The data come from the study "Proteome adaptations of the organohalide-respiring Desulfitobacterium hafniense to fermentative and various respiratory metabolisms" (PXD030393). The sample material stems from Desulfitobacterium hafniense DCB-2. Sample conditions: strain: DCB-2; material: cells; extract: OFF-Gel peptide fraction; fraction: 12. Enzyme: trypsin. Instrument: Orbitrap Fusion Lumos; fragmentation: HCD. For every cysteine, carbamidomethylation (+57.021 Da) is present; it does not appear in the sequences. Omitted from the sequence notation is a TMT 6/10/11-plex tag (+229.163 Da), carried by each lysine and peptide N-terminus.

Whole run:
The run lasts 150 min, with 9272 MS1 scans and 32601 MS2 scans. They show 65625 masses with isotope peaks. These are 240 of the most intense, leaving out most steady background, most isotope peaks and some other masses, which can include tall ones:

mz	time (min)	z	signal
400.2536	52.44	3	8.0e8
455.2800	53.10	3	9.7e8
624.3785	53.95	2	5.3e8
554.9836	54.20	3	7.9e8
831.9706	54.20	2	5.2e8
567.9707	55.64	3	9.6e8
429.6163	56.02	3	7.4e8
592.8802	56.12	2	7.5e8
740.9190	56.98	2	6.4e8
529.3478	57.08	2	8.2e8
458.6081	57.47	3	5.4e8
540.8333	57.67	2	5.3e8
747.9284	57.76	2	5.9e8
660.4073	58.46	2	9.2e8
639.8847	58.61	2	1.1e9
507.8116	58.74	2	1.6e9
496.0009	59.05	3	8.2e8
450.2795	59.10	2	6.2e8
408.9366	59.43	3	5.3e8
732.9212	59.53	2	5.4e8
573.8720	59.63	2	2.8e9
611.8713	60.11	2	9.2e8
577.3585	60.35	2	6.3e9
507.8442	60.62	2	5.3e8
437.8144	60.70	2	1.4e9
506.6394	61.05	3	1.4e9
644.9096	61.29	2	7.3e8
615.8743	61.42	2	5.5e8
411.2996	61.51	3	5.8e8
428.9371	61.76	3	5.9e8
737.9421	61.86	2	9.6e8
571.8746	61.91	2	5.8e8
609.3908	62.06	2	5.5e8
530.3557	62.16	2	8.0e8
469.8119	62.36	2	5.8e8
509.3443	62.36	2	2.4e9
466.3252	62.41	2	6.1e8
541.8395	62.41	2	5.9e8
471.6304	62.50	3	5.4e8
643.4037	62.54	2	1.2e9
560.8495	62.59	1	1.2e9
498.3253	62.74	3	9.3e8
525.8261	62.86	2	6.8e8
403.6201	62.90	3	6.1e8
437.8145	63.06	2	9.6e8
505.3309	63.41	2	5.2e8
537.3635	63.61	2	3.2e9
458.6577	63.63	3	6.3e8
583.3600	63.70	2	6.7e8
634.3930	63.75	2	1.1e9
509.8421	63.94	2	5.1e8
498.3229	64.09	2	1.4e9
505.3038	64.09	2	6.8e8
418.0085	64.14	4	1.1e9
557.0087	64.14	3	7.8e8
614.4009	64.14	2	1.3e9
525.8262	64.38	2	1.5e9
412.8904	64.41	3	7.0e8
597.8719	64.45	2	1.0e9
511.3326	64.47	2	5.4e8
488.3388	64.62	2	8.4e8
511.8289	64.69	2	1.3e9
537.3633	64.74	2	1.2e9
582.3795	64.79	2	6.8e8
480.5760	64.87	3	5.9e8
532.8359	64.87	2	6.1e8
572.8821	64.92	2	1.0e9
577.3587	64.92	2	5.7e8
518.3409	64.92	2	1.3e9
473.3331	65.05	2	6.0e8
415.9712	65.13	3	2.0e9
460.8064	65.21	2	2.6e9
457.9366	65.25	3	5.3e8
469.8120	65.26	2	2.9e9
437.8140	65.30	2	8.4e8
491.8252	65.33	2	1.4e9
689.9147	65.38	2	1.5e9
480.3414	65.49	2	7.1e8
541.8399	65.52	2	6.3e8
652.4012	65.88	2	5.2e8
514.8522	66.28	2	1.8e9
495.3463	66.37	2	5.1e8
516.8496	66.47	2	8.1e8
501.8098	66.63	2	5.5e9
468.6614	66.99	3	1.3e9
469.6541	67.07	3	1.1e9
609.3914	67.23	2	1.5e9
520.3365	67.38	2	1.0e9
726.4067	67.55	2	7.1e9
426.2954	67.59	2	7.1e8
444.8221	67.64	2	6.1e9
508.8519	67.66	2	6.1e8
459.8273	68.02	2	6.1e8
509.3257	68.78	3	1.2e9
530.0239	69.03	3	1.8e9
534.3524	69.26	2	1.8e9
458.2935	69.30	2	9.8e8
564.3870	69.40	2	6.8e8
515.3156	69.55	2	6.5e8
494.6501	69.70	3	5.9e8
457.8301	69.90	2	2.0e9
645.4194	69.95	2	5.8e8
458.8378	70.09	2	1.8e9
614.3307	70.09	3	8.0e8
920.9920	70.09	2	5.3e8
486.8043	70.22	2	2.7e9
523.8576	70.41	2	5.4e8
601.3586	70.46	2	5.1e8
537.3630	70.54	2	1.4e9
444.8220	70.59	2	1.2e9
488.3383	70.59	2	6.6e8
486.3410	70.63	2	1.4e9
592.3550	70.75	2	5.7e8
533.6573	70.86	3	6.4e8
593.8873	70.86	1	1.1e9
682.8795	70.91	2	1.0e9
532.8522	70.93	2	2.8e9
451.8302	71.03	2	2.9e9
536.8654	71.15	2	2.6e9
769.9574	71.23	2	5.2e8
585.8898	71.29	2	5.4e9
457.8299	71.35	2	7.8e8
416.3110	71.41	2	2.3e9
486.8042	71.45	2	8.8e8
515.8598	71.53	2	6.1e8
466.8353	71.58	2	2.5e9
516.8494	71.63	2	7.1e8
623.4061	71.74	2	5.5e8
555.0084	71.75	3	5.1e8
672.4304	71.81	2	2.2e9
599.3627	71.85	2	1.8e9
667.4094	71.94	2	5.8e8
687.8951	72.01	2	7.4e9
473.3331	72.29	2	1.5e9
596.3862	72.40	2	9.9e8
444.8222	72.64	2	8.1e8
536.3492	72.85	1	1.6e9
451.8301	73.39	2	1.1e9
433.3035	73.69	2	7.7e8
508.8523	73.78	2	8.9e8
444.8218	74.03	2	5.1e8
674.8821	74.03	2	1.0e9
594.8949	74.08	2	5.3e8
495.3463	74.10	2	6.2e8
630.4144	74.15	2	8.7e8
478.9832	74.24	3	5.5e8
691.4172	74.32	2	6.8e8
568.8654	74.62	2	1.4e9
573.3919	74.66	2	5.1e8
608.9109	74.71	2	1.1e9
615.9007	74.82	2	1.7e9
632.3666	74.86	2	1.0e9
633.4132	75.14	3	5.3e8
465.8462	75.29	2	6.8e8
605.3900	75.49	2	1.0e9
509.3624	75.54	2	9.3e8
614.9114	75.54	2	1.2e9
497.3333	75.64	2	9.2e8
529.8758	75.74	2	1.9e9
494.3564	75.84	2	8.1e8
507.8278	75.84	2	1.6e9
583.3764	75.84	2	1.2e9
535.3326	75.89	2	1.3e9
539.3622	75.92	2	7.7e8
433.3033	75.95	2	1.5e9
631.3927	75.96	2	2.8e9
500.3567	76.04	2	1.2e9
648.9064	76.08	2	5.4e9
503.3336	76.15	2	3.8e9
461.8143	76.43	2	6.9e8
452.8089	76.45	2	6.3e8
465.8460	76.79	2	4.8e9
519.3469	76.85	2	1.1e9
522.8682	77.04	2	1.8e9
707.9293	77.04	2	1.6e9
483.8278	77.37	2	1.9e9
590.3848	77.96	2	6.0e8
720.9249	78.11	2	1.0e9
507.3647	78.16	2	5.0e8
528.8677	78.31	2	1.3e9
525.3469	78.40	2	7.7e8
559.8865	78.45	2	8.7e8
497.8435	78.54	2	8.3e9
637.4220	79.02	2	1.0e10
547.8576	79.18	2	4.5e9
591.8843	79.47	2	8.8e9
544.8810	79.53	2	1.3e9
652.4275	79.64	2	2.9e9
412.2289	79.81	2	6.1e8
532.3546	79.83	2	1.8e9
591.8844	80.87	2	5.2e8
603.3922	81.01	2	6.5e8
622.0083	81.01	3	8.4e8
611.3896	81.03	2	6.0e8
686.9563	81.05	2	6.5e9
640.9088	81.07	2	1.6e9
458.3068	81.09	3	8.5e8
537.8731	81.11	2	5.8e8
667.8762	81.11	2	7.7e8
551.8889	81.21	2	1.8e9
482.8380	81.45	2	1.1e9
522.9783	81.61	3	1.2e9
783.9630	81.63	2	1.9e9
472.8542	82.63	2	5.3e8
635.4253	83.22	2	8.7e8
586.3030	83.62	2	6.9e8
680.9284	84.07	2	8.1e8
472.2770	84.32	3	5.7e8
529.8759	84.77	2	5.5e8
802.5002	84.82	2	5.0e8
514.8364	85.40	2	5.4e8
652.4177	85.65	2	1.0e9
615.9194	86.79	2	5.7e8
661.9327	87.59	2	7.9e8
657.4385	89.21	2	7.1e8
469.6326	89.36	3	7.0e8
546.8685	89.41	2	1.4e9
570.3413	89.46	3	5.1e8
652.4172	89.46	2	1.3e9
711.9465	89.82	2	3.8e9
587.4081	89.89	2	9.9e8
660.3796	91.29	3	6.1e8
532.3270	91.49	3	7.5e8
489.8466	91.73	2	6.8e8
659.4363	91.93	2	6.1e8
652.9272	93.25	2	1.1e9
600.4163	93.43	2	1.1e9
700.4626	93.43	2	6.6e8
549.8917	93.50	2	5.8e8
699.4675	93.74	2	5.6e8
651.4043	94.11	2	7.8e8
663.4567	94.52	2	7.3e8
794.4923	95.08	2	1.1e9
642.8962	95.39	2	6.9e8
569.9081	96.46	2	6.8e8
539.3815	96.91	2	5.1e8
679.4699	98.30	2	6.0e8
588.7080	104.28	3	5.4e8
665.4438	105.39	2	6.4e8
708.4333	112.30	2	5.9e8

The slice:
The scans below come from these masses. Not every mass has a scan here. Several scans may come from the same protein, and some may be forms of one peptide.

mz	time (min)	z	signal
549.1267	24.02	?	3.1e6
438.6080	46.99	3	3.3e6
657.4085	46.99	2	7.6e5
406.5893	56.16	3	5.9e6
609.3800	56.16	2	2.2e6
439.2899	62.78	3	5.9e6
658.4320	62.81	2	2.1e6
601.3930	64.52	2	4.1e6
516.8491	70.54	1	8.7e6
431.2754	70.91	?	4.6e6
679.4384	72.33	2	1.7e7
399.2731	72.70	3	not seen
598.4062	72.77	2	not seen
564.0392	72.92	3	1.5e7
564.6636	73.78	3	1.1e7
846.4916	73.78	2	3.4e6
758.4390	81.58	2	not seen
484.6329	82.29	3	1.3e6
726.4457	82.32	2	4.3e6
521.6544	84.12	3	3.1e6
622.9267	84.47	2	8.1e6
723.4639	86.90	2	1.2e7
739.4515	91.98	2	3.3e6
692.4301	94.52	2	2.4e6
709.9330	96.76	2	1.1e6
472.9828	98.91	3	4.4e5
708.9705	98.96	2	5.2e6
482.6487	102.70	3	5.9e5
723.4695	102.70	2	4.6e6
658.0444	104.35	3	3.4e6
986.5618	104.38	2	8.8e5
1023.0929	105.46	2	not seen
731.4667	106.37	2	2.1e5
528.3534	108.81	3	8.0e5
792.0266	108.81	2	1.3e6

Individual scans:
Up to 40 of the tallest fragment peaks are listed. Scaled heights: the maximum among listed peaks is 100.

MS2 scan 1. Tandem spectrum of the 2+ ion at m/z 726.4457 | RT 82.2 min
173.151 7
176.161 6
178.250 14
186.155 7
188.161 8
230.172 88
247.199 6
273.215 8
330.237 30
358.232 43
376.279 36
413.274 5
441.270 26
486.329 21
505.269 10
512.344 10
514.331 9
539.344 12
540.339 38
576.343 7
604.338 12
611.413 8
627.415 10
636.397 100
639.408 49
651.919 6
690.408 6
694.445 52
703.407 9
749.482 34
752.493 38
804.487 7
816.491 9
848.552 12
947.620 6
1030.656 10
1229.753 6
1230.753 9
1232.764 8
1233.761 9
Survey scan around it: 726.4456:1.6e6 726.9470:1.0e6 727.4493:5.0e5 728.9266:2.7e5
Fragment matches: {"y1 +K": 376.279, "y2 +Y": 539.344, "y3 +P": 636.397, "y4 +L": 749.482, "y5 +V": 848.552, "y6 +V": 947.620, "b1 +Q": 358.232, "b2 +M[Oxidation]": 505.269, "b3 +V": 604.338, "b4 +V": 703.407, "b5 +L": 816.491, "y7-64": 1030.656, "b2-64": 441.270, "b3-64": 540.339, "b4-64": 639.408, "b5-64": 752.493, "a1": 330.237, "a3": 576.343, "p-64(2+)": 694.445, "whole tag": 230.172}
Candidate: QM[Oxidation]VVLPYK [almost certain, 99%]

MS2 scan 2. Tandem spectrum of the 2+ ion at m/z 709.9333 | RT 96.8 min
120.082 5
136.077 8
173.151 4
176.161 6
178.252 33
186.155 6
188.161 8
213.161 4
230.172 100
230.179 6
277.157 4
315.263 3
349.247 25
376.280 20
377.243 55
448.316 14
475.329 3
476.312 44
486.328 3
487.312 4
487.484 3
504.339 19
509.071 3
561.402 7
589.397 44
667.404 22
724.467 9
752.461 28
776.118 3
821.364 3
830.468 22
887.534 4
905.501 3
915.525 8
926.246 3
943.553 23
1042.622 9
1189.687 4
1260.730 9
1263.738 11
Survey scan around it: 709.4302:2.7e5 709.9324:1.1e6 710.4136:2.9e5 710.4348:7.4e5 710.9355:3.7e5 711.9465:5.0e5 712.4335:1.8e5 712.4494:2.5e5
Fragment matches: {"y1 +K": 376.280, "y2 +Q": 504.339, "y3 +Y": 667.404, "y4 +Y": 830.468, "y5 +L": 943.553, "y6 +V": 1042.622, "b1 +F": 377.243, "b2 +V": 476.312, "b3 +L": 589.397, "b4 +Y": 752.461, "b5 +Y": 915.525, "y2-18": 486.328, "y2-17": 487.312, "a1": 349.247, "a2": 448.316, "a3": 561.402, "a4": 724.467, "a5": 887.534, "internal-VL": 213.161, "internal-LY": 277.157, "imm. F": 120.082, "imm. Y": 136.077, "whole tag": 230.172}
Candidate: FVLYYQK [almost certain, 99%]

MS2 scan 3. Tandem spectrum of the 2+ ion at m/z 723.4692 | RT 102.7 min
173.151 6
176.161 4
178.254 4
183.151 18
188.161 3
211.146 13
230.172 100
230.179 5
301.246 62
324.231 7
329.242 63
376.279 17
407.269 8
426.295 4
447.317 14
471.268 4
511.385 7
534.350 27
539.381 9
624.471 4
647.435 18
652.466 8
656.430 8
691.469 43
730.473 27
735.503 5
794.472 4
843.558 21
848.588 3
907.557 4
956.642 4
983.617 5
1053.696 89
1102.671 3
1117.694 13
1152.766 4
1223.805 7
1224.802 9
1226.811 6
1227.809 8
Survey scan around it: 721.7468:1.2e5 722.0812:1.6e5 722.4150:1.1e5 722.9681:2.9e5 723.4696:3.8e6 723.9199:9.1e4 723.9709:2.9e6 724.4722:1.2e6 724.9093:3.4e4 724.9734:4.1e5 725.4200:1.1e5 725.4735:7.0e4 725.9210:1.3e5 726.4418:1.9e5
Fragment matches: {"y1 +K": 376.279, "y2 +A": 447.317, "y3 +S": 534.350, "y4 +L": 647.435, "y5 +M[Oxidation]": 794.472, "y6 +L": 907.557, "y8 +PI": 1117.694, "b1 +V": 329.242, "b2 +P": 426.295, "b3 +I": 539.381, "b4 +L": 652.466, "y5-64": 730.473, "y6-64": 843.558, "y7-64": 956.642, "y8-64": 1053.696, "b5-64": 735.503, "b6-64": 848.588, "a1": 301.246, "a3": 511.385, "a4": 624.471, "p-64(2+)": 691.469, "internal-PIL": 324.231, "internal-PILM[Oxidation]": 471.268, "whole tag": 230.172}
Candidate: VPILM[Oxidation]LSAK [more likely than not, 80%]; VPIIM[Oxidation]LSAK [less likely, 15%]

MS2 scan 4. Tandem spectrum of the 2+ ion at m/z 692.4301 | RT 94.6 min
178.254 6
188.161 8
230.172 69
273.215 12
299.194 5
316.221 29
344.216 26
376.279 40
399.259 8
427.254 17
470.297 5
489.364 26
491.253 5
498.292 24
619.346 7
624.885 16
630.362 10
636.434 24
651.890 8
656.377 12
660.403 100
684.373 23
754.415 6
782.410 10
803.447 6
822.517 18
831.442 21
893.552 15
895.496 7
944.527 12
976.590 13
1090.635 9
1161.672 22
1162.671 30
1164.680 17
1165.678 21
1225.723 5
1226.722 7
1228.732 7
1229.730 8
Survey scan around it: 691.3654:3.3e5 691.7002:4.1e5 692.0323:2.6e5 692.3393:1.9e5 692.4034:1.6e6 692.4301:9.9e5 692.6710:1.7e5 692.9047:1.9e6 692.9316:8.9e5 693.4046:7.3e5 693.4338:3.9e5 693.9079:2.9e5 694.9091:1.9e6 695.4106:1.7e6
Fragment matches: {"y1 +K": 376.279, "y2 +L": 489.364, "b4": 619.346, "b5 +Y": 782.410, "b6 +L": 895.496, "a5": 754.415, "whole tag": 230.172}
Candidate: GFQGYLLK [highly likely, 90%]

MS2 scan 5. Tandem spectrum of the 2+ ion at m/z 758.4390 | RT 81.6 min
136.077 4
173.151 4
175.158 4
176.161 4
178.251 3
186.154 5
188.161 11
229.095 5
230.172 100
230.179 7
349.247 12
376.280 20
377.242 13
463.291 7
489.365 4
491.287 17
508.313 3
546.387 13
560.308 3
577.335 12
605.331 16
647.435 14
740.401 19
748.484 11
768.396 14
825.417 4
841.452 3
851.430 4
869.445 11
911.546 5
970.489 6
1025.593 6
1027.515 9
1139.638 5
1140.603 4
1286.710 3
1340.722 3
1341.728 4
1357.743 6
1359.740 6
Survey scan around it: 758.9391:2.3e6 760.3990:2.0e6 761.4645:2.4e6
Fragment matches: {"y1 +K": 376.280, "y2 +L": 489.365, "y3 +G": 546.387, "y4 +T": 647.435, "y5 +T": 748.484, "y6 +Y": 911.546, "y7 +N": 1025.593, "y8 +N": 1139.638, "b1 +F": 377.242, "b2 +N": 491.287, "b3 +N": 605.331, "b4 +Y": 768.396, "b5 +T": 869.445, "b6 +T": 970.489, "b7 +G": 1027.515, "b8 +L": 1140.603, "b5-18": 851.430, "a1": 349.247, "a2": 463.291, "a3": 577.335, "a4": 740.401, "a5": 841.452, "internal-NN": 229.095, "imm. Y": 136.077, "whole tag": 230.172}
Candidate: FNNYTTGLK [almost certain, 99%]

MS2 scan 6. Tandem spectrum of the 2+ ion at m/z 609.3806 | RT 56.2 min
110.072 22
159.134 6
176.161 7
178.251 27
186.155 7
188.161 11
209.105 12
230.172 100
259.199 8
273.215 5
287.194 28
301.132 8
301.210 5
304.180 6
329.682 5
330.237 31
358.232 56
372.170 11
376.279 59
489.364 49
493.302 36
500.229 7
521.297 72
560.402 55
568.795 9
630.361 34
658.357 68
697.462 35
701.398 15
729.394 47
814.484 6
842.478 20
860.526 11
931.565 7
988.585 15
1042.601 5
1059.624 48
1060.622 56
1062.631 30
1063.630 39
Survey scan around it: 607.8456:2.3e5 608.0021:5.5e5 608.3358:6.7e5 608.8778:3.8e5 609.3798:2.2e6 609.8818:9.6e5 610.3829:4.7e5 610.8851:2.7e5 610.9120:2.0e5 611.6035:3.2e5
Fragment matches: {"y1 +K": 376.279, "y2 +L": 489.364, "y3 +A": 560.402, "y4 +H": 697.462, "y5 +Y": 860.526, "y6 +A": 931.565, "b1 +G": 287.194, "b2 +A": 358.232, "b3 +Y": 521.297, "b4 +H": 658.357, "b4(2+)": 329.682, "b5 +A": 729.394, "b6 +L": 842.478, "a1": 259.199, "a2": 330.237, "a3": 493.302, "a4": 630.361, "a5": 701.398, "a6": 814.484, "internal-HA": 209.105, "internal-YH": 301.132, "internal-AYH": 372.170, "imm. H": 110.072, "whole tag": 230.172}
Candidate: GAYHALK [almost certain, 99%]

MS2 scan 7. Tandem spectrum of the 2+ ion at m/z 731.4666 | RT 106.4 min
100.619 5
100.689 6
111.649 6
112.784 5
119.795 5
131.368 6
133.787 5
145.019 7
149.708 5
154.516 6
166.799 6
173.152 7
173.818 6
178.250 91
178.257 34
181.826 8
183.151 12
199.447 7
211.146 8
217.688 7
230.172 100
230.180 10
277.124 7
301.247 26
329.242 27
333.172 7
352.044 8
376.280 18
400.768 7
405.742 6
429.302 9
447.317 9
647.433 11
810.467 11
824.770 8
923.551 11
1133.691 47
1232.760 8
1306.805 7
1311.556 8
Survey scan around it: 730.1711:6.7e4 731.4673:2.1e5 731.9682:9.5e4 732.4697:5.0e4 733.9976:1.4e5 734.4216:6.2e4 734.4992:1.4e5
Fragment matches: {"y1 +K": 376.280, "y2 +A": 447.317, "y4 +LS": 647.433, "y5 +M[Dioxidation]": 810.467, "y5(2+)": 405.742, "y6 +L": 923.551, "y8 +PI": 1133.691, "b1 +V": 329.242, "a1": 301.247, "whole tag": 230.172}
Candidate: VPILM[Dioxidation]LSAK [more likely than not, 75%]; VPIIM[Dioxidation]LSAK [less likely, 15%]

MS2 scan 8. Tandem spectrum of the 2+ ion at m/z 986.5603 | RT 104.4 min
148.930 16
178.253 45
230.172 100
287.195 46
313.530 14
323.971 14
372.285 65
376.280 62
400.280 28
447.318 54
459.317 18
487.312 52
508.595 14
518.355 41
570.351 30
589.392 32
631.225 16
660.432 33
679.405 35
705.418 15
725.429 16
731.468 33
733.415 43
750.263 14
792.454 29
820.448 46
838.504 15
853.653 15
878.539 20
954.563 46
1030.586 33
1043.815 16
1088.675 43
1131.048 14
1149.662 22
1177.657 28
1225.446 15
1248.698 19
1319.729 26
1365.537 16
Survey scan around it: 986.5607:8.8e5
Fragment matches: {"y1 +K": 376.280, "y2 +A": 447.318, "y3 +A": 518.355, "y4 +A": 589.392, "y5 +A": 660.432, "y6 +A": 731.468, "y7 +F": 878.539, "y9 +PL": 1088.675, "b1 +G": 287.195, "b2 +I": 400.280, "b3 +S": 487.312, "b4-64": 570.351, "b5-64": 733.415, "b6-64": 820.448, "b8-64": 1030.586, "b9-64": 1177.657, "b10-64": 1248.698, "b11-64": 1319.729, "a2": 372.285, "a3": 459.317, "p-64(2+)": 954.563, "whole tag": 230.172}
Candidate: GISM[Oxidation]YSPLFAAAAAK [almost certain, 99%]

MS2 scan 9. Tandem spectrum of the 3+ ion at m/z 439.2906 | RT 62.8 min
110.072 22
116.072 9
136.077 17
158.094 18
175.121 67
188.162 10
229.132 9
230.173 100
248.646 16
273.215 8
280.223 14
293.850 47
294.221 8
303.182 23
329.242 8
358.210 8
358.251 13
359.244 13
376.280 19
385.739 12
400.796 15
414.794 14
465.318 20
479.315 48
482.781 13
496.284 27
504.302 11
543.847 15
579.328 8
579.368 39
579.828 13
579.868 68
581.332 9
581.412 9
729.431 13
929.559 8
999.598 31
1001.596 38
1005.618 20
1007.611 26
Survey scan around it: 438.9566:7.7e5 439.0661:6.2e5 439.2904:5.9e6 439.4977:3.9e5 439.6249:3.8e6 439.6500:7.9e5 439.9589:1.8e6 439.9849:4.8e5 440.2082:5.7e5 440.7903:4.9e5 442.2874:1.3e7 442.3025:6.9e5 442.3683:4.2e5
Fragment matches: {"y1 +R": 175.121, "y3 +IA": 359.244, "y7": 729.431, "b1(2+) +K": 294.221, "b3(2+) +AG": 358.251, "b4(2+) +L": 414.794, "b5(2+) +E": 479.315, "y1-17": 158.094, "y2-17": 229.132, "whole tag": 230.173}
Candidate: KAGLEIAR [almost certain, 99%]

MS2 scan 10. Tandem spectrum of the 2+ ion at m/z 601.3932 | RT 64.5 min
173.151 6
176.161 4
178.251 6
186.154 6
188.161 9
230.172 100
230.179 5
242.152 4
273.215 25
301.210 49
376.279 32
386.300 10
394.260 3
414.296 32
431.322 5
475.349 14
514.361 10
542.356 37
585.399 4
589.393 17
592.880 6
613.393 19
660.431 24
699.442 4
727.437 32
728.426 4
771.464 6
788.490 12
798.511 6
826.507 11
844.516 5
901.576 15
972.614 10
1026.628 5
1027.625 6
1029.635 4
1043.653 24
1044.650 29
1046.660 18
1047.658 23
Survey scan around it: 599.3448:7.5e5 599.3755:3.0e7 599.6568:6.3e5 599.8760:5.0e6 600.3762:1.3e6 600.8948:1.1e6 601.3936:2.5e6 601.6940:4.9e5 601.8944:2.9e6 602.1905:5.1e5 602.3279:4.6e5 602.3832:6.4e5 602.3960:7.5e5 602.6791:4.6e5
Fragment matches: {"y1 +K": 376.279, "y2 +V": 475.349, "y3 +N": 589.393, "y4 +A": 660.431, "y5 +Q": 788.490, "y6 +L": 901.576, "b1 +A": 301.210, "b2 +L": 414.296, "b3 +Q": 542.356, "b4 +A": 613.393, "b5 +N": 727.437, "b6 +V": 826.507, "y5-17": 771.464, "a1": 273.215, "a2": 386.300, "a3": 514.361, "a4": 585.399, "a5": 699.442, "a6": 798.511, "p-17(2+)": 592.880, "internal-LQ": 242.152, "whole tag": 230.172}
Candidate: ALQANVK [highly likely, 95%]

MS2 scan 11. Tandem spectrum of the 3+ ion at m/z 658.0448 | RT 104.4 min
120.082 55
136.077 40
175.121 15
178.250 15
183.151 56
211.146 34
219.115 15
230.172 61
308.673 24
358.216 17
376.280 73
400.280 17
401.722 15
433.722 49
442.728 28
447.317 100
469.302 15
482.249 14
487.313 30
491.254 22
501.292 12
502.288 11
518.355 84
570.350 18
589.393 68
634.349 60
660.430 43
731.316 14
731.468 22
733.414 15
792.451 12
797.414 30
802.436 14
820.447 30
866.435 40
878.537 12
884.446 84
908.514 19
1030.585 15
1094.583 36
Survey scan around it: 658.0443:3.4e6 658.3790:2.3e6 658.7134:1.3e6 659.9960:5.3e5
The same neutral mass as scan 8, at another charge and at about the same time. Shared peaks include scan 8's b3, y1, y2, y3, y4, y5, y6 and y7.
Fragment matches: {"y1 +K": 376.280, "y2 +A": 447.317, "y3 +A": 518.355, "y4 +A": 589.393, "y5 +A": 660.430, "y6 +A": 731.468, "y7 +F": 878.537, "b2 +GI": 400.280, "b3 +S": 487.313, "b4 +M[Oxidation]": 634.349, "b5 +Y": 797.414, "b6 +S": 884.446, "b8 +PL": 1094.583, "b3-18": 469.302, "b4-64": 570.350, "b5-64": 733.414, "b6-64": 820.447, "b6-18": 866.435, "b8-64": 1030.585, "internal-PL-28": 183.151, "internal-PL": 211.146, "internal-FA": 219.115, "internal-PLF": 358.216, "imm. F": 120.082, "imm. Y": 136.077, "whole tag": 230.172}
Candidate: GISM[Oxidation]YSPLFAAAAAK [almost certain, 99%]

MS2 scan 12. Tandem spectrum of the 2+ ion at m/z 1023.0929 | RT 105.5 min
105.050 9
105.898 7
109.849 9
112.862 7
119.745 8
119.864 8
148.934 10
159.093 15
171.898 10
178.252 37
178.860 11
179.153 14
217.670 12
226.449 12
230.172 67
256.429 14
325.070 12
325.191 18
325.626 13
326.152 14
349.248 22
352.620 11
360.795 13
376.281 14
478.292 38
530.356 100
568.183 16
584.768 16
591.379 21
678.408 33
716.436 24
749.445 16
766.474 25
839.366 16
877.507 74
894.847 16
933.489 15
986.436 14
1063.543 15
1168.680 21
Fragment matches: {"y1 +K": 376.281, "y3 +PG": 530.356, "y4 +W": 716.436, "y8": 1168.680, "b2 +FT": 478.292, "b3 +L": 591.379, "b4 +S": 678.408, "b5 +A": 749.445, "b6 +Q": 877.507, "a1": 349.248, "internal-PLN": 325.191, "imm. W": 159.093, "whole tag": 230.172}
Candidate: FTLSAQPLNQWPGK [almost certain, 99%]

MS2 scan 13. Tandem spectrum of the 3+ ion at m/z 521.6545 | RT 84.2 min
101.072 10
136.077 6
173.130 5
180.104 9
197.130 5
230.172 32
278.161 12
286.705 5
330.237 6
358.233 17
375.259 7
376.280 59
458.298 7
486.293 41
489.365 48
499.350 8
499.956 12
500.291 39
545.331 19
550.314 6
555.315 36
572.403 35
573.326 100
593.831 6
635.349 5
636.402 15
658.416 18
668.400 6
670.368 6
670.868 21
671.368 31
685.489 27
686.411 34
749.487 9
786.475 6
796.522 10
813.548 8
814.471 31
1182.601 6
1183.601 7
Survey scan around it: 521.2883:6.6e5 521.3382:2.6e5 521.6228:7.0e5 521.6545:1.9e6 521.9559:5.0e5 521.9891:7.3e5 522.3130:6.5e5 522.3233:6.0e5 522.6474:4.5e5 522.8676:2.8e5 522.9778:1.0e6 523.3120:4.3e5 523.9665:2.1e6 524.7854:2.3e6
Fragment matches: {"y1 +K": 376.280, "y2 +I": 489.365, "y3 +M[Oxidation]": 636.402, "y4 +L": 749.487, "b2 +GA": 358.233, "b3 +Q": 486.293, "b4 +S": 573.326, "b5 +I": 686.411, "b6 +Q": 814.471, "y3-64": 572.403, "y4-64": 685.489, "y5-64": 813.548, "b4-18": 555.315, "b5-18": 668.400, "a2": 330.237, "a3": 458.298, "a4": 545.331, "a5": 658.416, "a6": 786.475, "imm. Q": 101.072, "whole tag": 230.172}
Candidate: GAQSIQLM[Oxidation]IK [almost certain, 99%]

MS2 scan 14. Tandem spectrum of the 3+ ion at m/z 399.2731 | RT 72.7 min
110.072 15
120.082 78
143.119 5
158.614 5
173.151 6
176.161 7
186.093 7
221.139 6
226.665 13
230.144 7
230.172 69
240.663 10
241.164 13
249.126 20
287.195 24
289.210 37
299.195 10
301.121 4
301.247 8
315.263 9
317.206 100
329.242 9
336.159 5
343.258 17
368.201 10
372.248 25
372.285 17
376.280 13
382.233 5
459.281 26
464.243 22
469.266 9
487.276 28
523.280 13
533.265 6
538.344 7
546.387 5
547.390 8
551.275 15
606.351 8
Fragment matches: {"y1 +K": 376.280, "y3 +GI": 546.387, "b1 +L": 343.258, "b2(2+) +H": 240.663, "a1": 315.263, "imm. H": 110.072, "whole tag": 230.172}
Candidate: LHGLGIK [highly likely, 85%]

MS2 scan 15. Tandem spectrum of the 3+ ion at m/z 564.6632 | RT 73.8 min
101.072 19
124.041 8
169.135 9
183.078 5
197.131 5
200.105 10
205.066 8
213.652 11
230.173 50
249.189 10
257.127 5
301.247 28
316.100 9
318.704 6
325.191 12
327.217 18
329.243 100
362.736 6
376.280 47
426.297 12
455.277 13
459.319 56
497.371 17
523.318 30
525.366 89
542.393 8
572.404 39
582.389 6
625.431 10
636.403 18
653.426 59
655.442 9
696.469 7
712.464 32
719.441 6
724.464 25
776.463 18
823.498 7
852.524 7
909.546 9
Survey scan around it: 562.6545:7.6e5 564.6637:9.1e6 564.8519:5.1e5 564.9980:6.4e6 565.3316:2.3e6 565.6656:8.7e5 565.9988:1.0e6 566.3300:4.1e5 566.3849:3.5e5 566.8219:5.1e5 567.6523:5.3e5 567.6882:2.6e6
Fragment matches: {"y1 +K": 376.280, "y2 +M[Oxidation]": 523.318, "y3 +L": 636.403, "y3(2+)": 318.704, "b1 +V": 329.243, "b2 +P": 426.297, "b3 +V": 525.366, "b4 +Q": 653.426, "b5 +A": 724.464, "b6 +Q": 852.524, "b7 +G": 909.546, "y2-64": 459.319, "y3-64": 572.404, "y4-64": 719.441, "y5-64": 776.463, "a1": 301.247, "a3": 497.371, "a4": 625.431, "a5": 696.469, "internal-PV-28": 169.135, "internal-PV": 197.131, "internal-QA": 200.105, "internal-GM[Oxidation]": 205.066, "internal-AQG": 257.127, "internal-PVQ": 325.191, "imm. Q": 101.072, "whole tag": 230.173}
Candidate: VPVQAQGM[Oxidation]LM[Oxidation]K [almost certain, 99%]

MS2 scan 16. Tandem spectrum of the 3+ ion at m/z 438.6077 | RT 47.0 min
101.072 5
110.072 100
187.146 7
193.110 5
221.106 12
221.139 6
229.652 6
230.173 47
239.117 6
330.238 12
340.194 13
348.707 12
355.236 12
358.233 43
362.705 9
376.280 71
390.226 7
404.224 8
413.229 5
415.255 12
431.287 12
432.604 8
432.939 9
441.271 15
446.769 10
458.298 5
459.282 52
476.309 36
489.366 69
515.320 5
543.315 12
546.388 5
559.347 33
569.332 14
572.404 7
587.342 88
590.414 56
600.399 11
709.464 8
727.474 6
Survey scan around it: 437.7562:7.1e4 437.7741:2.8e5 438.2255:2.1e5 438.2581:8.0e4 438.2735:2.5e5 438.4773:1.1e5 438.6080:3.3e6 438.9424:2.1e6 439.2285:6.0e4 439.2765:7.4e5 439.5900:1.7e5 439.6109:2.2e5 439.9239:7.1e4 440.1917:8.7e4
Fragment matches: {"y1 +K": 376.280, "y2 +L": 489.366, "y3 +T": 590.414, "y4 +H": 727.474, "b1 +Q": 358.233, "b2 +T": 459.282, "b3 +Q": 587.342, "b4(2+) +H": 362.705, "b5(2+) +T": 413.229, "y3-18": 572.404, "y4-18": 709.464, "y4-18(2+)": 355.236, "b2-18": 441.271, "b3-18": 569.332, "b5-18(2+)": 404.224, "a1": 330.238, "a2": 431.287, "a3": 559.347, "p-18(3+)": 432.604, "internal-HT-18": 221.106, "internal-HT": 239.117, "imm. Q": 101.072, "imm. H": 110.072, "whole tag": 230.173, "p-18(3+) 13C": 432.939}
Candidate: QTQHTLK [almost certain, 99%]

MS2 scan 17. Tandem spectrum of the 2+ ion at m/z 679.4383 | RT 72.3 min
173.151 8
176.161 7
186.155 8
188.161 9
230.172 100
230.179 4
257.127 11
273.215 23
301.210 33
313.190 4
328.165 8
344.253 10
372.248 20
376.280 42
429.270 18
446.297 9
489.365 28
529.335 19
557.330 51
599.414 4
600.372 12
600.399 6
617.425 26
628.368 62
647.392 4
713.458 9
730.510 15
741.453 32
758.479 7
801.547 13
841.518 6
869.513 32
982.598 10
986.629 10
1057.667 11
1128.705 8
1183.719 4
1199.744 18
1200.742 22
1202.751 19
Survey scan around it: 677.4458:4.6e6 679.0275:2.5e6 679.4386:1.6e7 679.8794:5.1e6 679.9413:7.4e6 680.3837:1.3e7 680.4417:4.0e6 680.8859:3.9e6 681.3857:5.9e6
Fragment matches: {"y1 +K": 376.280, "y2 +L": 489.365, "y3 +Q": 617.425, "y4 +I": 730.510, "y5 +A": 801.547, "y7 +GQ": 986.629, "y8 +A": 1057.667, "y8(2+)": 529.335, "b1 +A": 301.210, "b2 +A": 372.248, "b3 +G": 429.270, "b4 +Q": 557.330, "b5 +A": 628.368, "b6 +I": 741.453, "b7 +Q": 869.513, "b8 +L": 982.598, "y3-18": 599.414, "y3-17": 600.399, "a1": 273.215, "a2": 344.253, "a5": 600.372, "a6": 713.458, "a7": 841.518, "internal-AGQ": 257.127, "internal-QAI": 313.190, "internal-AGQA": 328.165, "whole tag": 230.172}
Candidate: AAGQAIQLK [almost certain, 99%]

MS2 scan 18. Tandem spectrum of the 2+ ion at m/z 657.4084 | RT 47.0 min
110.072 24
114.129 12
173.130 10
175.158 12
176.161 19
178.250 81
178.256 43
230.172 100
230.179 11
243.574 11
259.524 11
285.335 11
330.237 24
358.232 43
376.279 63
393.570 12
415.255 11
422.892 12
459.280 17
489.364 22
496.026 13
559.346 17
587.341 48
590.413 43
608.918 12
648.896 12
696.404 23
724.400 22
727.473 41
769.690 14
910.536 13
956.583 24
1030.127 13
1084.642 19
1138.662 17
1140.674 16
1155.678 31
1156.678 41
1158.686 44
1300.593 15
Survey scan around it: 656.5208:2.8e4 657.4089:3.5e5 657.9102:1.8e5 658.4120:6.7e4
The same neutral mass as scan 16, at another charge and at about the same time. Shared peaks include scan 16's b1, b2, b3, y1, y2, y3 and y4.
Fragment matches: {"y1 +K": 376.279, "y2 +L": 489.364, "y3 +T": 590.413, "y4 +H": 727.473, "y6 +TQ": 956.583, "b1 +Q": 358.232, "b2 +T": 459.280, "b3 +Q": 587.341, "b4 +H": 724.400, "a1": 330.237, "a3": 559.346, "a4": 696.404, "p-17(2+)": 648.896, "imm. H": 110.072, "whole tag": 230.172}
Candidate: QTQHTLK [almost certain, 99%]

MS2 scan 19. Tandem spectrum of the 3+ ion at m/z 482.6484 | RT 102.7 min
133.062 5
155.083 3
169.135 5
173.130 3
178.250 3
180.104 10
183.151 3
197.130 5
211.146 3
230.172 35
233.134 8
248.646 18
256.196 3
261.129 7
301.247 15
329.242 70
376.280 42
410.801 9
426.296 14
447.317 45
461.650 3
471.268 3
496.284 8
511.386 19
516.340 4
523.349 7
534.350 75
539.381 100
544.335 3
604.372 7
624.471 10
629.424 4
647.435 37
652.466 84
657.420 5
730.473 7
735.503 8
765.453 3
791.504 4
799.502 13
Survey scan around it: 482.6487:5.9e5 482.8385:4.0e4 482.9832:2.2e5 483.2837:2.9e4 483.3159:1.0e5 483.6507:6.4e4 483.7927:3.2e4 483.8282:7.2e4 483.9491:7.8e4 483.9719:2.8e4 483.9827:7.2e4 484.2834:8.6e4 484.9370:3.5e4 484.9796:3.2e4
Fragment matches: {"y1 +K": 376.280, "y2 +A": 447.317, "y3 +S": 534.350, "y4 +L": 647.435, "b1 +V": 329.242, "b2 +P": 426.296, "b3 +I": 539.381, "b4 +L": 652.466, "b5 +M[Oxidation]": 799.502, "y3-18": 516.340, "y4-18": 629.424, "y5-64": 730.473, "b5-64": 735.503, "a1": 301.247, "a3": 511.386, "a4": 624.471, "internal-PI-28": 183.151, "internal-PI": 211.146, "internal-LM[Oxidation]-28": 233.134, "internal-LM[Oxidation]": 261.129, "internal-PILM[Oxidation]": 471.268, "whole tag": 230.172}
Candidate: VPILM[Oxidation]LSAK [more likely than not, 80%]; VPIIM[Oxidation]LSAK [less likely, 15%]

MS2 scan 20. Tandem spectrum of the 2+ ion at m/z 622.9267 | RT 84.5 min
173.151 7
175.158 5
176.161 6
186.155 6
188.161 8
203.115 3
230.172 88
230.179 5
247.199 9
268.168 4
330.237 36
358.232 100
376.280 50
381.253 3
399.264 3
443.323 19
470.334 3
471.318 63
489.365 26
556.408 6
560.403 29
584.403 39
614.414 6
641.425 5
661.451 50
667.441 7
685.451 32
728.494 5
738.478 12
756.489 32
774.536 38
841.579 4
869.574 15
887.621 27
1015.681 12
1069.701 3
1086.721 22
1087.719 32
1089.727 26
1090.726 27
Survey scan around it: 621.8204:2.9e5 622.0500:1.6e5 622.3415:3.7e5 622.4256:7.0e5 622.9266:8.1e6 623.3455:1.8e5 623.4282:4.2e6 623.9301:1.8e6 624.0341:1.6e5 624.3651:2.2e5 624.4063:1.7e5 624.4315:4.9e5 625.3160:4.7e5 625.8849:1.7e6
Fragment matches: {"y1 +K": 376.280, "y2 +I": 489.365, "y3 +A": 560.403, "y4 +T": 661.451, "y5 +I": 774.536, "y6 +I": 887.621, "b1 +Q": 358.232, "b2 +I": 471.318, "b3 +I": 584.403, "b4 +T": 685.451, "b5 +A": 756.489, "b6 +I": 869.574, "b4-18": 667.441, "b5-18": 738.478, "a1": 330.237, "a2": 443.323, "a3": 556.408, "a5": 728.494, "a6": 841.579, "p-17(2+)": 614.414, "internal-IITA": 399.264, "whole tag": 230.172}
Candidate: QIITAIK [almost certain, 99%]

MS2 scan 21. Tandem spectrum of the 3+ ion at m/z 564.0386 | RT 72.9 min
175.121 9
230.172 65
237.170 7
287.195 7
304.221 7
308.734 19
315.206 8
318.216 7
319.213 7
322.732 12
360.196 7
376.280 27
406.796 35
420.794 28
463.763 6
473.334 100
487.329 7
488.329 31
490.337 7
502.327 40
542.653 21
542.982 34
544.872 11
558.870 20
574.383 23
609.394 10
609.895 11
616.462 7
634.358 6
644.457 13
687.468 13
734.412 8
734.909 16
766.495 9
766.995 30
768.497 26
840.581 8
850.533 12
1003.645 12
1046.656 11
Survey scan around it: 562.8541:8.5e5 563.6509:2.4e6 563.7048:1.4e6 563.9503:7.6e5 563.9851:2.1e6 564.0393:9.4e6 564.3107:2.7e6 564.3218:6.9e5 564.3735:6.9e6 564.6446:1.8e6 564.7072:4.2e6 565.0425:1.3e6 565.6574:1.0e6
Fragment matches: {"y1 +K": 376.280, "y2 +P": 473.334, "y2(2+)": 237.170, "y3 +T": 574.383, "y4 +L": 687.468, "y5 +Y": 850.533, "y7 +PV": 1046.656, "b1 +G": 287.195, "b2 +K": 644.457, "b2(2+)": 322.732, "b4 +PV": 840.581, "b4(2+)": 420.794, "b5 +Y": 1003.645, "b5(2+)": 502.327, "b6(2+) +L": 558.870, "b7(2+) +T": 609.394, "a2": 616.462, "internal-PVY": 360.196, "whole tag": 230.172, "b7(2+) 13C": 609.895}
Candidate: GKPVYLTPK [almost certain, 99%]

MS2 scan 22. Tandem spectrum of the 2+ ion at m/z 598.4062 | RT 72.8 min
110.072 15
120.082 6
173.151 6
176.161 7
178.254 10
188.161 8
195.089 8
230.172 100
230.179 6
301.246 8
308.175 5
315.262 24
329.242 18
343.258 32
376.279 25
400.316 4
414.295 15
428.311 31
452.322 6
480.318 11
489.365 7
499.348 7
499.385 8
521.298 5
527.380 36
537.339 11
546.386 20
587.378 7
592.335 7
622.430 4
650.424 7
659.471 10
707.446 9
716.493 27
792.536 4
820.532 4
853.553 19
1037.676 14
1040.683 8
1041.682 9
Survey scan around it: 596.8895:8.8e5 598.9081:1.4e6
Same neutral mass as scan 14, at another charge and at about the same time. Shared peaks include scan 14's b1, y1 and y3.
Fragment matches: {"y1 +K": 376.279, "y2 +I": 489.365, "y3 +G": 546.386, "y4 +L": 659.471, "y5 +G": 716.493, "y6 +H": 853.553, "b1 +L": 343.258, "b2 +H": 480.318, "b3 +G": 537.339, "b4 +L": 650.424, "b5 +G": 707.446, "b6 +I": 820.532, "a1": 315.262, "a2": 452.322, "a4": 622.430, "a6": 792.536, "internal-HG": 195.089, "internal-HGL": 308.175, "imm. H": 110.072, "whole tag": 230.172}
Candidate: LHGLGIK [almost certain, 99%]

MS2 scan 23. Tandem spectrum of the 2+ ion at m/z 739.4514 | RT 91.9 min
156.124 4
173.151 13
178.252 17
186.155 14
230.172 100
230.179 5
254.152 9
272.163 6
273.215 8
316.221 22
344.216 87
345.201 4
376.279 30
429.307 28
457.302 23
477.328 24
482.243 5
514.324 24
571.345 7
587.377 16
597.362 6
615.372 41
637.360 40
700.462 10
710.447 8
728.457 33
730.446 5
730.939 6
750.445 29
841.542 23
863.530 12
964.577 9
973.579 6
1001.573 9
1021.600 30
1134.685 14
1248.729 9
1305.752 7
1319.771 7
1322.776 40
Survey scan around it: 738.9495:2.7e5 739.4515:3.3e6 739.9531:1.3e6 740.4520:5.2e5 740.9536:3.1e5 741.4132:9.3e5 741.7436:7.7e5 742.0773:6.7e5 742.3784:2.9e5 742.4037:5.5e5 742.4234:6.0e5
Fragment matches: {"y1 +K": 376.279, "y2 +T": 477.328, "y3 +C": 637.360, "y4 +L": 750.445, "y5 +L": 863.530, "y6 +T": 964.577, "y7 +G": 1021.600, "y8 +I": 1134.685, "b1 +N": 344.216, "b2 +I": 457.302, "b3 +G": 514.324, "b4 +T": 615.372, "b5 +L": 728.457, "b6 +L": 841.542, "b7 +C": 1001.573, "b4-18": 597.362, "b5-18": 710.447, "a1": 316.221, "a2": 429.307, "a4": 587.377, "a5": 700.462, "a7": 973.579, "p-18(2+)": 730.446, "p-17(2+)": 730.939, "internal-IGT-18": 254.152, "internal-IGT": 272.163, "whole tag": 230.172}
Candidate: NIGTLLCTK [almost certain, 99%]

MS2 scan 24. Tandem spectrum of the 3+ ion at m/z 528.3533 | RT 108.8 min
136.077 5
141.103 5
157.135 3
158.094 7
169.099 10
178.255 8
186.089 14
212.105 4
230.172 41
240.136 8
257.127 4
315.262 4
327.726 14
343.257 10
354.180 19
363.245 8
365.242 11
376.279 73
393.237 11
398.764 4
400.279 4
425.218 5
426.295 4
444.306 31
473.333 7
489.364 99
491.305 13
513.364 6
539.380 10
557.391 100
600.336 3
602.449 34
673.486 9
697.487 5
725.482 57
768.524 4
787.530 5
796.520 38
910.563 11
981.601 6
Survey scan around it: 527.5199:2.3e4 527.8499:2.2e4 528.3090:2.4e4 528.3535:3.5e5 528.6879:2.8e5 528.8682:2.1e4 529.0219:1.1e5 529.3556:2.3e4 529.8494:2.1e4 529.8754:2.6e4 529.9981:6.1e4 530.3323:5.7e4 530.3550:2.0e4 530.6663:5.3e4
Fragment matches: {"y1 +K": 376.279, "y2 +L": 489.364, "y3 +L": 602.449, "y4 +A": 673.486, "y5 +N": 787.530, "b1 +L": 343.257, "b2 +T": 444.306, "b3 +I": 557.391, "b5 +PA": 725.482, "b6 +A": 796.520, "b7 +N": 910.563, "b8 +A": 981.601, "b2-18": 426.295, "b3-18": 539.380, "a1": 315.262, "a5": 697.487, "a6": 768.524, "internal-PA-28": 141.103, "internal-AN-28": 158.094, "internal-PA": 169.099, "internal-AN": 186.089, "internal-PAA": 240.136, "internal-AAN": 257.127, "internal-PAAN": 354.180, "internal-PAANA": 425.218, "whole tag": 230.172}
Candidate: LTIPAANALLK [almost certain, 99%]

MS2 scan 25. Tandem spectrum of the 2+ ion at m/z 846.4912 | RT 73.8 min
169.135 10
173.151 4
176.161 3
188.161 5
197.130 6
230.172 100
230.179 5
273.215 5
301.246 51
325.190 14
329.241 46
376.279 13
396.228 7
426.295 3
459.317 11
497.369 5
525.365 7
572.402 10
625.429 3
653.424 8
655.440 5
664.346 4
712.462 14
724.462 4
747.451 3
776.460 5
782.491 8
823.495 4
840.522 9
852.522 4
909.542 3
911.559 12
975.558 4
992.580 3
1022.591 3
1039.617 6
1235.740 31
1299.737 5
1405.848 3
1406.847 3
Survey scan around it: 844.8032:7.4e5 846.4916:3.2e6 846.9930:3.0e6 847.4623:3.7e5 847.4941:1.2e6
Same neutral mass as scan 15, at another charge and at about the same time. Shared peaks include that scan's b1, b2, b3, b4, b5, b6, b7 and y1.
Fragment matches: {"y1 +K": 376.279, "b1 +V": 329.241, "b2 +P": 426.295, "b3 +V": 525.365, "b4 +Q": 653.424, "b5 +A": 724.462, "b6 +Q": 852.522, "b7 +G": 909.542, "y2-64": 459.317, "y3-64": 572.402, "y5-64": 776.460, "y7-64": 975.558, "y10-64": 1299.737, "b8-64": 992.580, "a1": 301.246, "a3": 497.369, "a4": 625.429, "internal-PVQ": 325.190, "internal-PVQA": 396.228, "whole tag": 230.172}
Candidate: VPVQAQGM[Oxidation]LM[Oxidation]K [almost certain, 99%]

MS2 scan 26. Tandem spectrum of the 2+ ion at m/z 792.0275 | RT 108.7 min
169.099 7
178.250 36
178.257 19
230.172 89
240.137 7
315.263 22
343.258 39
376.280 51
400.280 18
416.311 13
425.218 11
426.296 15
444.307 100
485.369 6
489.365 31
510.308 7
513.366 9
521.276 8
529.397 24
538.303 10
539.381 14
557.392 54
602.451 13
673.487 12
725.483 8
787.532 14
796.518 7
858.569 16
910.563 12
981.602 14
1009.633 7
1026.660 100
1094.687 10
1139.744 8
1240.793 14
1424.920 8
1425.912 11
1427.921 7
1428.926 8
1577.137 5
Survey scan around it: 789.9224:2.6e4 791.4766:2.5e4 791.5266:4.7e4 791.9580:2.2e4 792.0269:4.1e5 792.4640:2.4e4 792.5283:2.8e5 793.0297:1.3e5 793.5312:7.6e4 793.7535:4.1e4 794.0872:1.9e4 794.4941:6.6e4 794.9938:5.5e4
Same neutral mass as scan 24, in a different charge state and at about the same time. The peaks in common include scan 24's b6, b7, b8, y1, y2, y3, y4 and y5.
Fragment matches: {"y1 +K": 376.280, "y2 +L": 489.365, "y3 +L": 602.451, "y4 +A": 673.487, "y5 +N": 787.532, "y6 +A": 858.569, "y8 +PA": 1026.660, "y9 +I": 1139.744, "y10 +T": 1240.793, "b1 +L": 343.258, "b2 +T": 444.307, "b3 +I": 557.392, "b5 +PA": 725.483, "b6 +A": 796.518, "b7 +N": 910.563, "b8 +A": 981.602, "b9 +L": 1094.687, "y8-17": 1009.633, "b2-18": 426.296, "b3-18": 539.381, "a1": 315.263, "a2": 416.311, "a3": 529.397, "internal-PA": 169.099, "internal-PAA": 240.137, "internal-PAANA": 425.218, "internal-PAANAL": 538.303, "whole tag": 230.172}
Candidate: LTIPAANALLK [almost certain, 99%]

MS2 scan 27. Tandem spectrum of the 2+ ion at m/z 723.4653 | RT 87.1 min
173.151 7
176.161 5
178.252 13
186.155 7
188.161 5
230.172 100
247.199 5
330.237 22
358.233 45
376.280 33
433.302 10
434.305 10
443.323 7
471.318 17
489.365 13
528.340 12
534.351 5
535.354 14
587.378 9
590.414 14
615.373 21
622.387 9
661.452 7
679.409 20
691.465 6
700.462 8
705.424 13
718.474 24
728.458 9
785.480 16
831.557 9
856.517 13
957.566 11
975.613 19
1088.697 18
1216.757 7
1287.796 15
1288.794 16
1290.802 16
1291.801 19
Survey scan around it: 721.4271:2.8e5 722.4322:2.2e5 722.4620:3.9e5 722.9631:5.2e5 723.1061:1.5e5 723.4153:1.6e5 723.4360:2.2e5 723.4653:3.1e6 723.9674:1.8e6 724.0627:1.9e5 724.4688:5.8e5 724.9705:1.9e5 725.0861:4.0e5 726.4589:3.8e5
Fragment matches: {"y1 +K": 376.280, "y2 +L": 489.365, "y3 +T": 590.414, "y4 +A": 661.452, "y5 +G": 718.474, "y6 +L": 831.557, "y8 +GS": 975.613, "y9 +L": 1088.697, "b1 +Q": 358.233, "b2 +L": 471.318, "b3 +G": 528.340, "b4 +S": 615.373, "b5 +L": 728.458, "b6 +G": 785.480, "b7 +A": 856.517, "b8 +T": 957.566, "y5-18": 700.462, "a1": 330.237, "a2": 443.323, "a4": 587.378, "whole tag": 230.172}
Candidate: QLGSLGATLK [almost certain, 99%]

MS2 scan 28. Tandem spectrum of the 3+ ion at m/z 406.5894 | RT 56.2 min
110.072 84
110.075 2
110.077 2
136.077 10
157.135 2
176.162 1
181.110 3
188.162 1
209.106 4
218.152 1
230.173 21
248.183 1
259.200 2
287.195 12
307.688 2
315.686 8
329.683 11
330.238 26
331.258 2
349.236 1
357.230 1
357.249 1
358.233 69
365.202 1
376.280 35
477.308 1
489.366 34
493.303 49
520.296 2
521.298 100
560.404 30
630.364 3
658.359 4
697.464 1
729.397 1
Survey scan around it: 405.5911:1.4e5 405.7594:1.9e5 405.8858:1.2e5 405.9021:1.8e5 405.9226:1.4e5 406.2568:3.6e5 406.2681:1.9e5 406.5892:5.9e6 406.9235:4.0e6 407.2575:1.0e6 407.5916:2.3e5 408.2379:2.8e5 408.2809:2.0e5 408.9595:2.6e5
Same neutral mass as scan 6, in a different charge state and at about the same time. The peaks in common include scan 6's b3, b4, b4(2+), b5, y1, y2, y3 and y4.
Fragment matches: {"y1 +K": 376.280, "y2 +L": 489.366, "y3 +A": 560.404, "y4 +H": 697.464, "y4(2+)": 349.236, "b1 +G": 287.195, "b2 +A": 358.233, "b3 +Y": 521.298, "b4 +H": 658.359, "b4(2+)": 329.683, "b5 +A": 729.397, "b5(2+)": 365.202, "a1": 259.200, "a2": 330.238, "a3": 493.303, "a4": 630.364, "internal-HA-28": 181.110, "internal-HA": 209.106, "imm. H": 110.072, "imm. Y": 136.077, "whole tag": 230.173}
Candidate: GAYHALK [almost certain, 99%]

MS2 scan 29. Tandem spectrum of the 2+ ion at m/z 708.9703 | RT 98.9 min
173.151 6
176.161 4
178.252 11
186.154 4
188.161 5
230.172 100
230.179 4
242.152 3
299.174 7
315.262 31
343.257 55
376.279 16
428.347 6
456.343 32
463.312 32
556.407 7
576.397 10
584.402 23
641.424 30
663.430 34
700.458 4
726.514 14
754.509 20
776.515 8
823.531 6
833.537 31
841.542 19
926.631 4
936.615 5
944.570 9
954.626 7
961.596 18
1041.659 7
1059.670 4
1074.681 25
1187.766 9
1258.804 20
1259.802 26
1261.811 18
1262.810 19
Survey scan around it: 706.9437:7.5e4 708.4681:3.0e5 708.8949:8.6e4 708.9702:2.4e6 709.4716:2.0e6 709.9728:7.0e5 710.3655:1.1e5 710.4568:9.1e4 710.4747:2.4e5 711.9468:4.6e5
Fragment matches: {"y1 +K": 376.279, "y2 +S": 463.312, "y3 +I": 576.397, "y4 +S": 663.430, "y5 +I": 776.515, "y6 +G": 833.537, "y7 +Q": 961.596, "y8 +L": 1074.681, "b1 +L": 343.257, "b2 +L": 456.343, "b3 +Q": 584.402, "b4 +G": 641.424, "b5 +I": 754.509, "b6 +S": 841.542, "b7 +I": 954.626, "b8 +S": 1041.659, "y7-17": 944.570, "b6-18": 823.531, "b7-18": 936.615, "a1": 315.262, "a2": 428.347, "a3": 556.407, "a5": 726.514, "a7": 926.631, "p-17(2+)": 700.458, "internal-LQ": 242.152, "internal-LQG": 299.174, "whole tag": 230.172}
Candidate: LLQGISISK [almost certain, 99%]

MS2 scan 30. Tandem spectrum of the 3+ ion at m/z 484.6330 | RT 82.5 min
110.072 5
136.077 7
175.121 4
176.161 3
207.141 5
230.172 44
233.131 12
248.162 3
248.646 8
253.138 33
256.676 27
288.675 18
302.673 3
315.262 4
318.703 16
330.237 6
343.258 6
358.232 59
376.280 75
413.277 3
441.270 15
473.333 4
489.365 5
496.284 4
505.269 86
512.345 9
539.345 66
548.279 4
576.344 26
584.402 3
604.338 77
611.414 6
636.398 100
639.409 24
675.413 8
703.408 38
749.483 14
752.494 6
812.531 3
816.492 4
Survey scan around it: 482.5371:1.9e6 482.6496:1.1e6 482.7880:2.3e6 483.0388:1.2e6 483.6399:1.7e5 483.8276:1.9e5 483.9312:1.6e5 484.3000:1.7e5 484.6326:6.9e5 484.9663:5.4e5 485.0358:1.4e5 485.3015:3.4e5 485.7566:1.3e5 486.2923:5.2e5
Same neutral mass as scan 1, at another charge and at about the same time. The peaks in common include scan 1's b2, b3, b4, b5, y1, y2, y3 and y4.
Fragment matches: {"y1 +K": 376.280, "y2 +Y": 539.345, "y3 +P": 636.398, "y3(2+)": 318.703, "y4 +L": 749.483, "b1 +Q": 358.232, "b2 +M[Oxidation]": 505.269, "b3 +V": 604.338, "b4 +V": 703.408, "b5 +L": 816.492, "b2-64": 441.270, "b4-64": 639.409, "b5-64": 752.494, "a1": 330.237, "a3": 576.344, "a4": 675.413, "imm. Y": 136.077, "whole tag": 230.172}
Candidate: QM[Oxidation]VVLPYK [almost certain, 99%]

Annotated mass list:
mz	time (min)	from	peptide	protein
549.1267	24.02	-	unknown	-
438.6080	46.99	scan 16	QTQHTLK	Chromosome segregation ATPase-like protein (B8FRF7)
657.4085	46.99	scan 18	QTQHTLK	Chromosome segregation ATPase-like protein (B8FRF7)
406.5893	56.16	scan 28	GAYHALK	Copper-exporting P-type ATPase (B8FRI3)
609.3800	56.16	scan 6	GAYHALK	Copper-exporting P-type ATPase (B8FRI3)
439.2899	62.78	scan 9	KAGLEIAR	DNA-directed DNA polymerase (B8FY25)
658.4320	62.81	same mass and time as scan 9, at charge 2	KAGLEIAR	DNA-directed DNA polymerase (B8FY25)
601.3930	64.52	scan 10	ALQANVK	Single-stranded-DNA-specific exonuclease RecJ (B8FQU1)
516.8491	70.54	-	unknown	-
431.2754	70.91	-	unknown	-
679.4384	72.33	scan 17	AAGQAIQLK	pgi
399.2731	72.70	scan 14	LHGLGIK	Copper-exporting P-type ATPase (B8FRI3)
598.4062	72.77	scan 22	LHGLGIK	Copper-exporting P-type ATPase (B8FRI3)
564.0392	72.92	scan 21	GKPVYLTPK	Stage 0 sporulation protein A homolog (B8G223)
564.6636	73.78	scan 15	VPVQAQGM[Oxidation]LM[Oxidation]K	Copper-exporting P-type ATPase (B8FRI3)
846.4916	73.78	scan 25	VPVQAQGM[Oxidation]LM[Oxidation]K	Copper-exporting P-type ATPase (B8FRI3)
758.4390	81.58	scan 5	FNNYTTGLK	Putative zinc-finger domain-containing protein (B8G1D3)
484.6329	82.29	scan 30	QM[Oxidation]VVLPYK	pgi
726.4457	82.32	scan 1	QM[Oxidation]VVLPYK	pgi
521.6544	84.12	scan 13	GAQSIQLM[Oxidation]IK	Single-stranded-DNA-specific exonuclease RecJ (B8FQU1)
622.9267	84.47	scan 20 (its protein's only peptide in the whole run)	QIITAIK	RNA polymerase, sigma-24 subunit, ECF subfamily (B8G1U6) (rests on one peptide)
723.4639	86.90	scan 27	QLGSLGATLK	Phosphodiester glycosidase domain-containing protein (B8FUP3)
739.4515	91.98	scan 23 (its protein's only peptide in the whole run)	NIGTLLCTK	Dipicolinic acid synthetase, B subunit (B8FQZ1) (rests on one peptide)
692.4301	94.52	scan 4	GFQGYLLK	Phosphodiester glycosidase domain-containing protein (B8FUP3)
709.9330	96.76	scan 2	FVLYYQK	Chromosome segregation ATPase-like protein (B8FRF7)
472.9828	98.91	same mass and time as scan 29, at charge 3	LLQGISISK	Chromosome segregation ATPase-like protein (B8FRF7)
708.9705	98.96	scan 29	LLQGISISK	Chromosome segregation ATPase-like protein (B8FRF7)
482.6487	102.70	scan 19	VPILM[Oxidation]LSAK (I or L uncertain)	Stage 0 sporulation protein A homolog (B8G223)
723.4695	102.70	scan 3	VPILM[Oxidation]LSAK (I or L uncertain)	Stage 0 sporulation protein A homolog (B8G223)
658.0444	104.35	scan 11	GISM[Oxidation]YSPLFAAAAAK	Chromosome segregation ATPase-like protein (B8FRF7)
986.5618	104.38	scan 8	GISM[Oxidation]YSPLFAAAAAK	Chromosome segregation ATPase-like protein (B8FRF7)
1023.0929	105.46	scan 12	FTLSAQPLNQWPGK	Putative zinc-finger domain-containing protein (B8G1D3)
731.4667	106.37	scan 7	VPILM[Dioxidation]LSAK (I or L uncertain)	Stage 0 sporulation protein A homolog (B8G223)
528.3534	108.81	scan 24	LTIPAANALLK	DNA-directed DNA polymerase (B8FY25)
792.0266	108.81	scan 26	LTIPAANALLK	DNA-directed DNA polymerase (B8FY25)

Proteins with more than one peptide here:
- Scans 1, 17 and 30: 2 peptides of Glucose-6-phosphate isomerase (pgi, B8G1G1). These scans cover residues 299-306 and 457-465 of its 533 residues.
- Scans 2, 8, 11, 16, 18 and 29: 4 peptides of Chromosome segregation ATPase-like protein (Dhaf_2035, B8FRF7). These scans cover residues 692-700, 1043-1049, 1225-1231 and 1254-1268 of its 1370 residues.
- Scans 3, 7, 19 and 21: 2 peptides of Stage 0 sporulation protein A homolog (Dhaf_1285, B8G223). These scans cover residues 76-84 and 156-164 of its 234 residues.
- Scans 4 and 27: 2 peptides of Phosphodiester glycosidase domain-containing protein (Dhaf_4308, B8FUP3). These scans cover residues 129-136 and 283-292 of its 350 residues.
- Scans 5 and 12: 2 peptides of Putative zinc-finger domain-containing protein (Dhaf_3163, B8G1D3). These scans cover residues 352-365 and 455-463 of its 525 residues.
- Scans 6, 14, 15, 22, 25 and 28: 3 peptides of Copper-exporting P-type ATPase (Dhaf_3727, B8FRI3). These scans cover residues 79-89, 382-388 and 802-808 of its 976 residues.
- Scans 9, 24 and 26: 2 peptides of DNA-directed DNA polymerase (Dhaf_0061, B8FY25). These scans cover residues 33-40 and 111-121 of its 282 residues.
- Scans 10 and 13: 2 peptides of Single-stranded-DNA-specific exonuclease RecJ (Dhaf_3611, B8FQU1). These scans cover residues 134-140 and 554-563 of its 801 residues.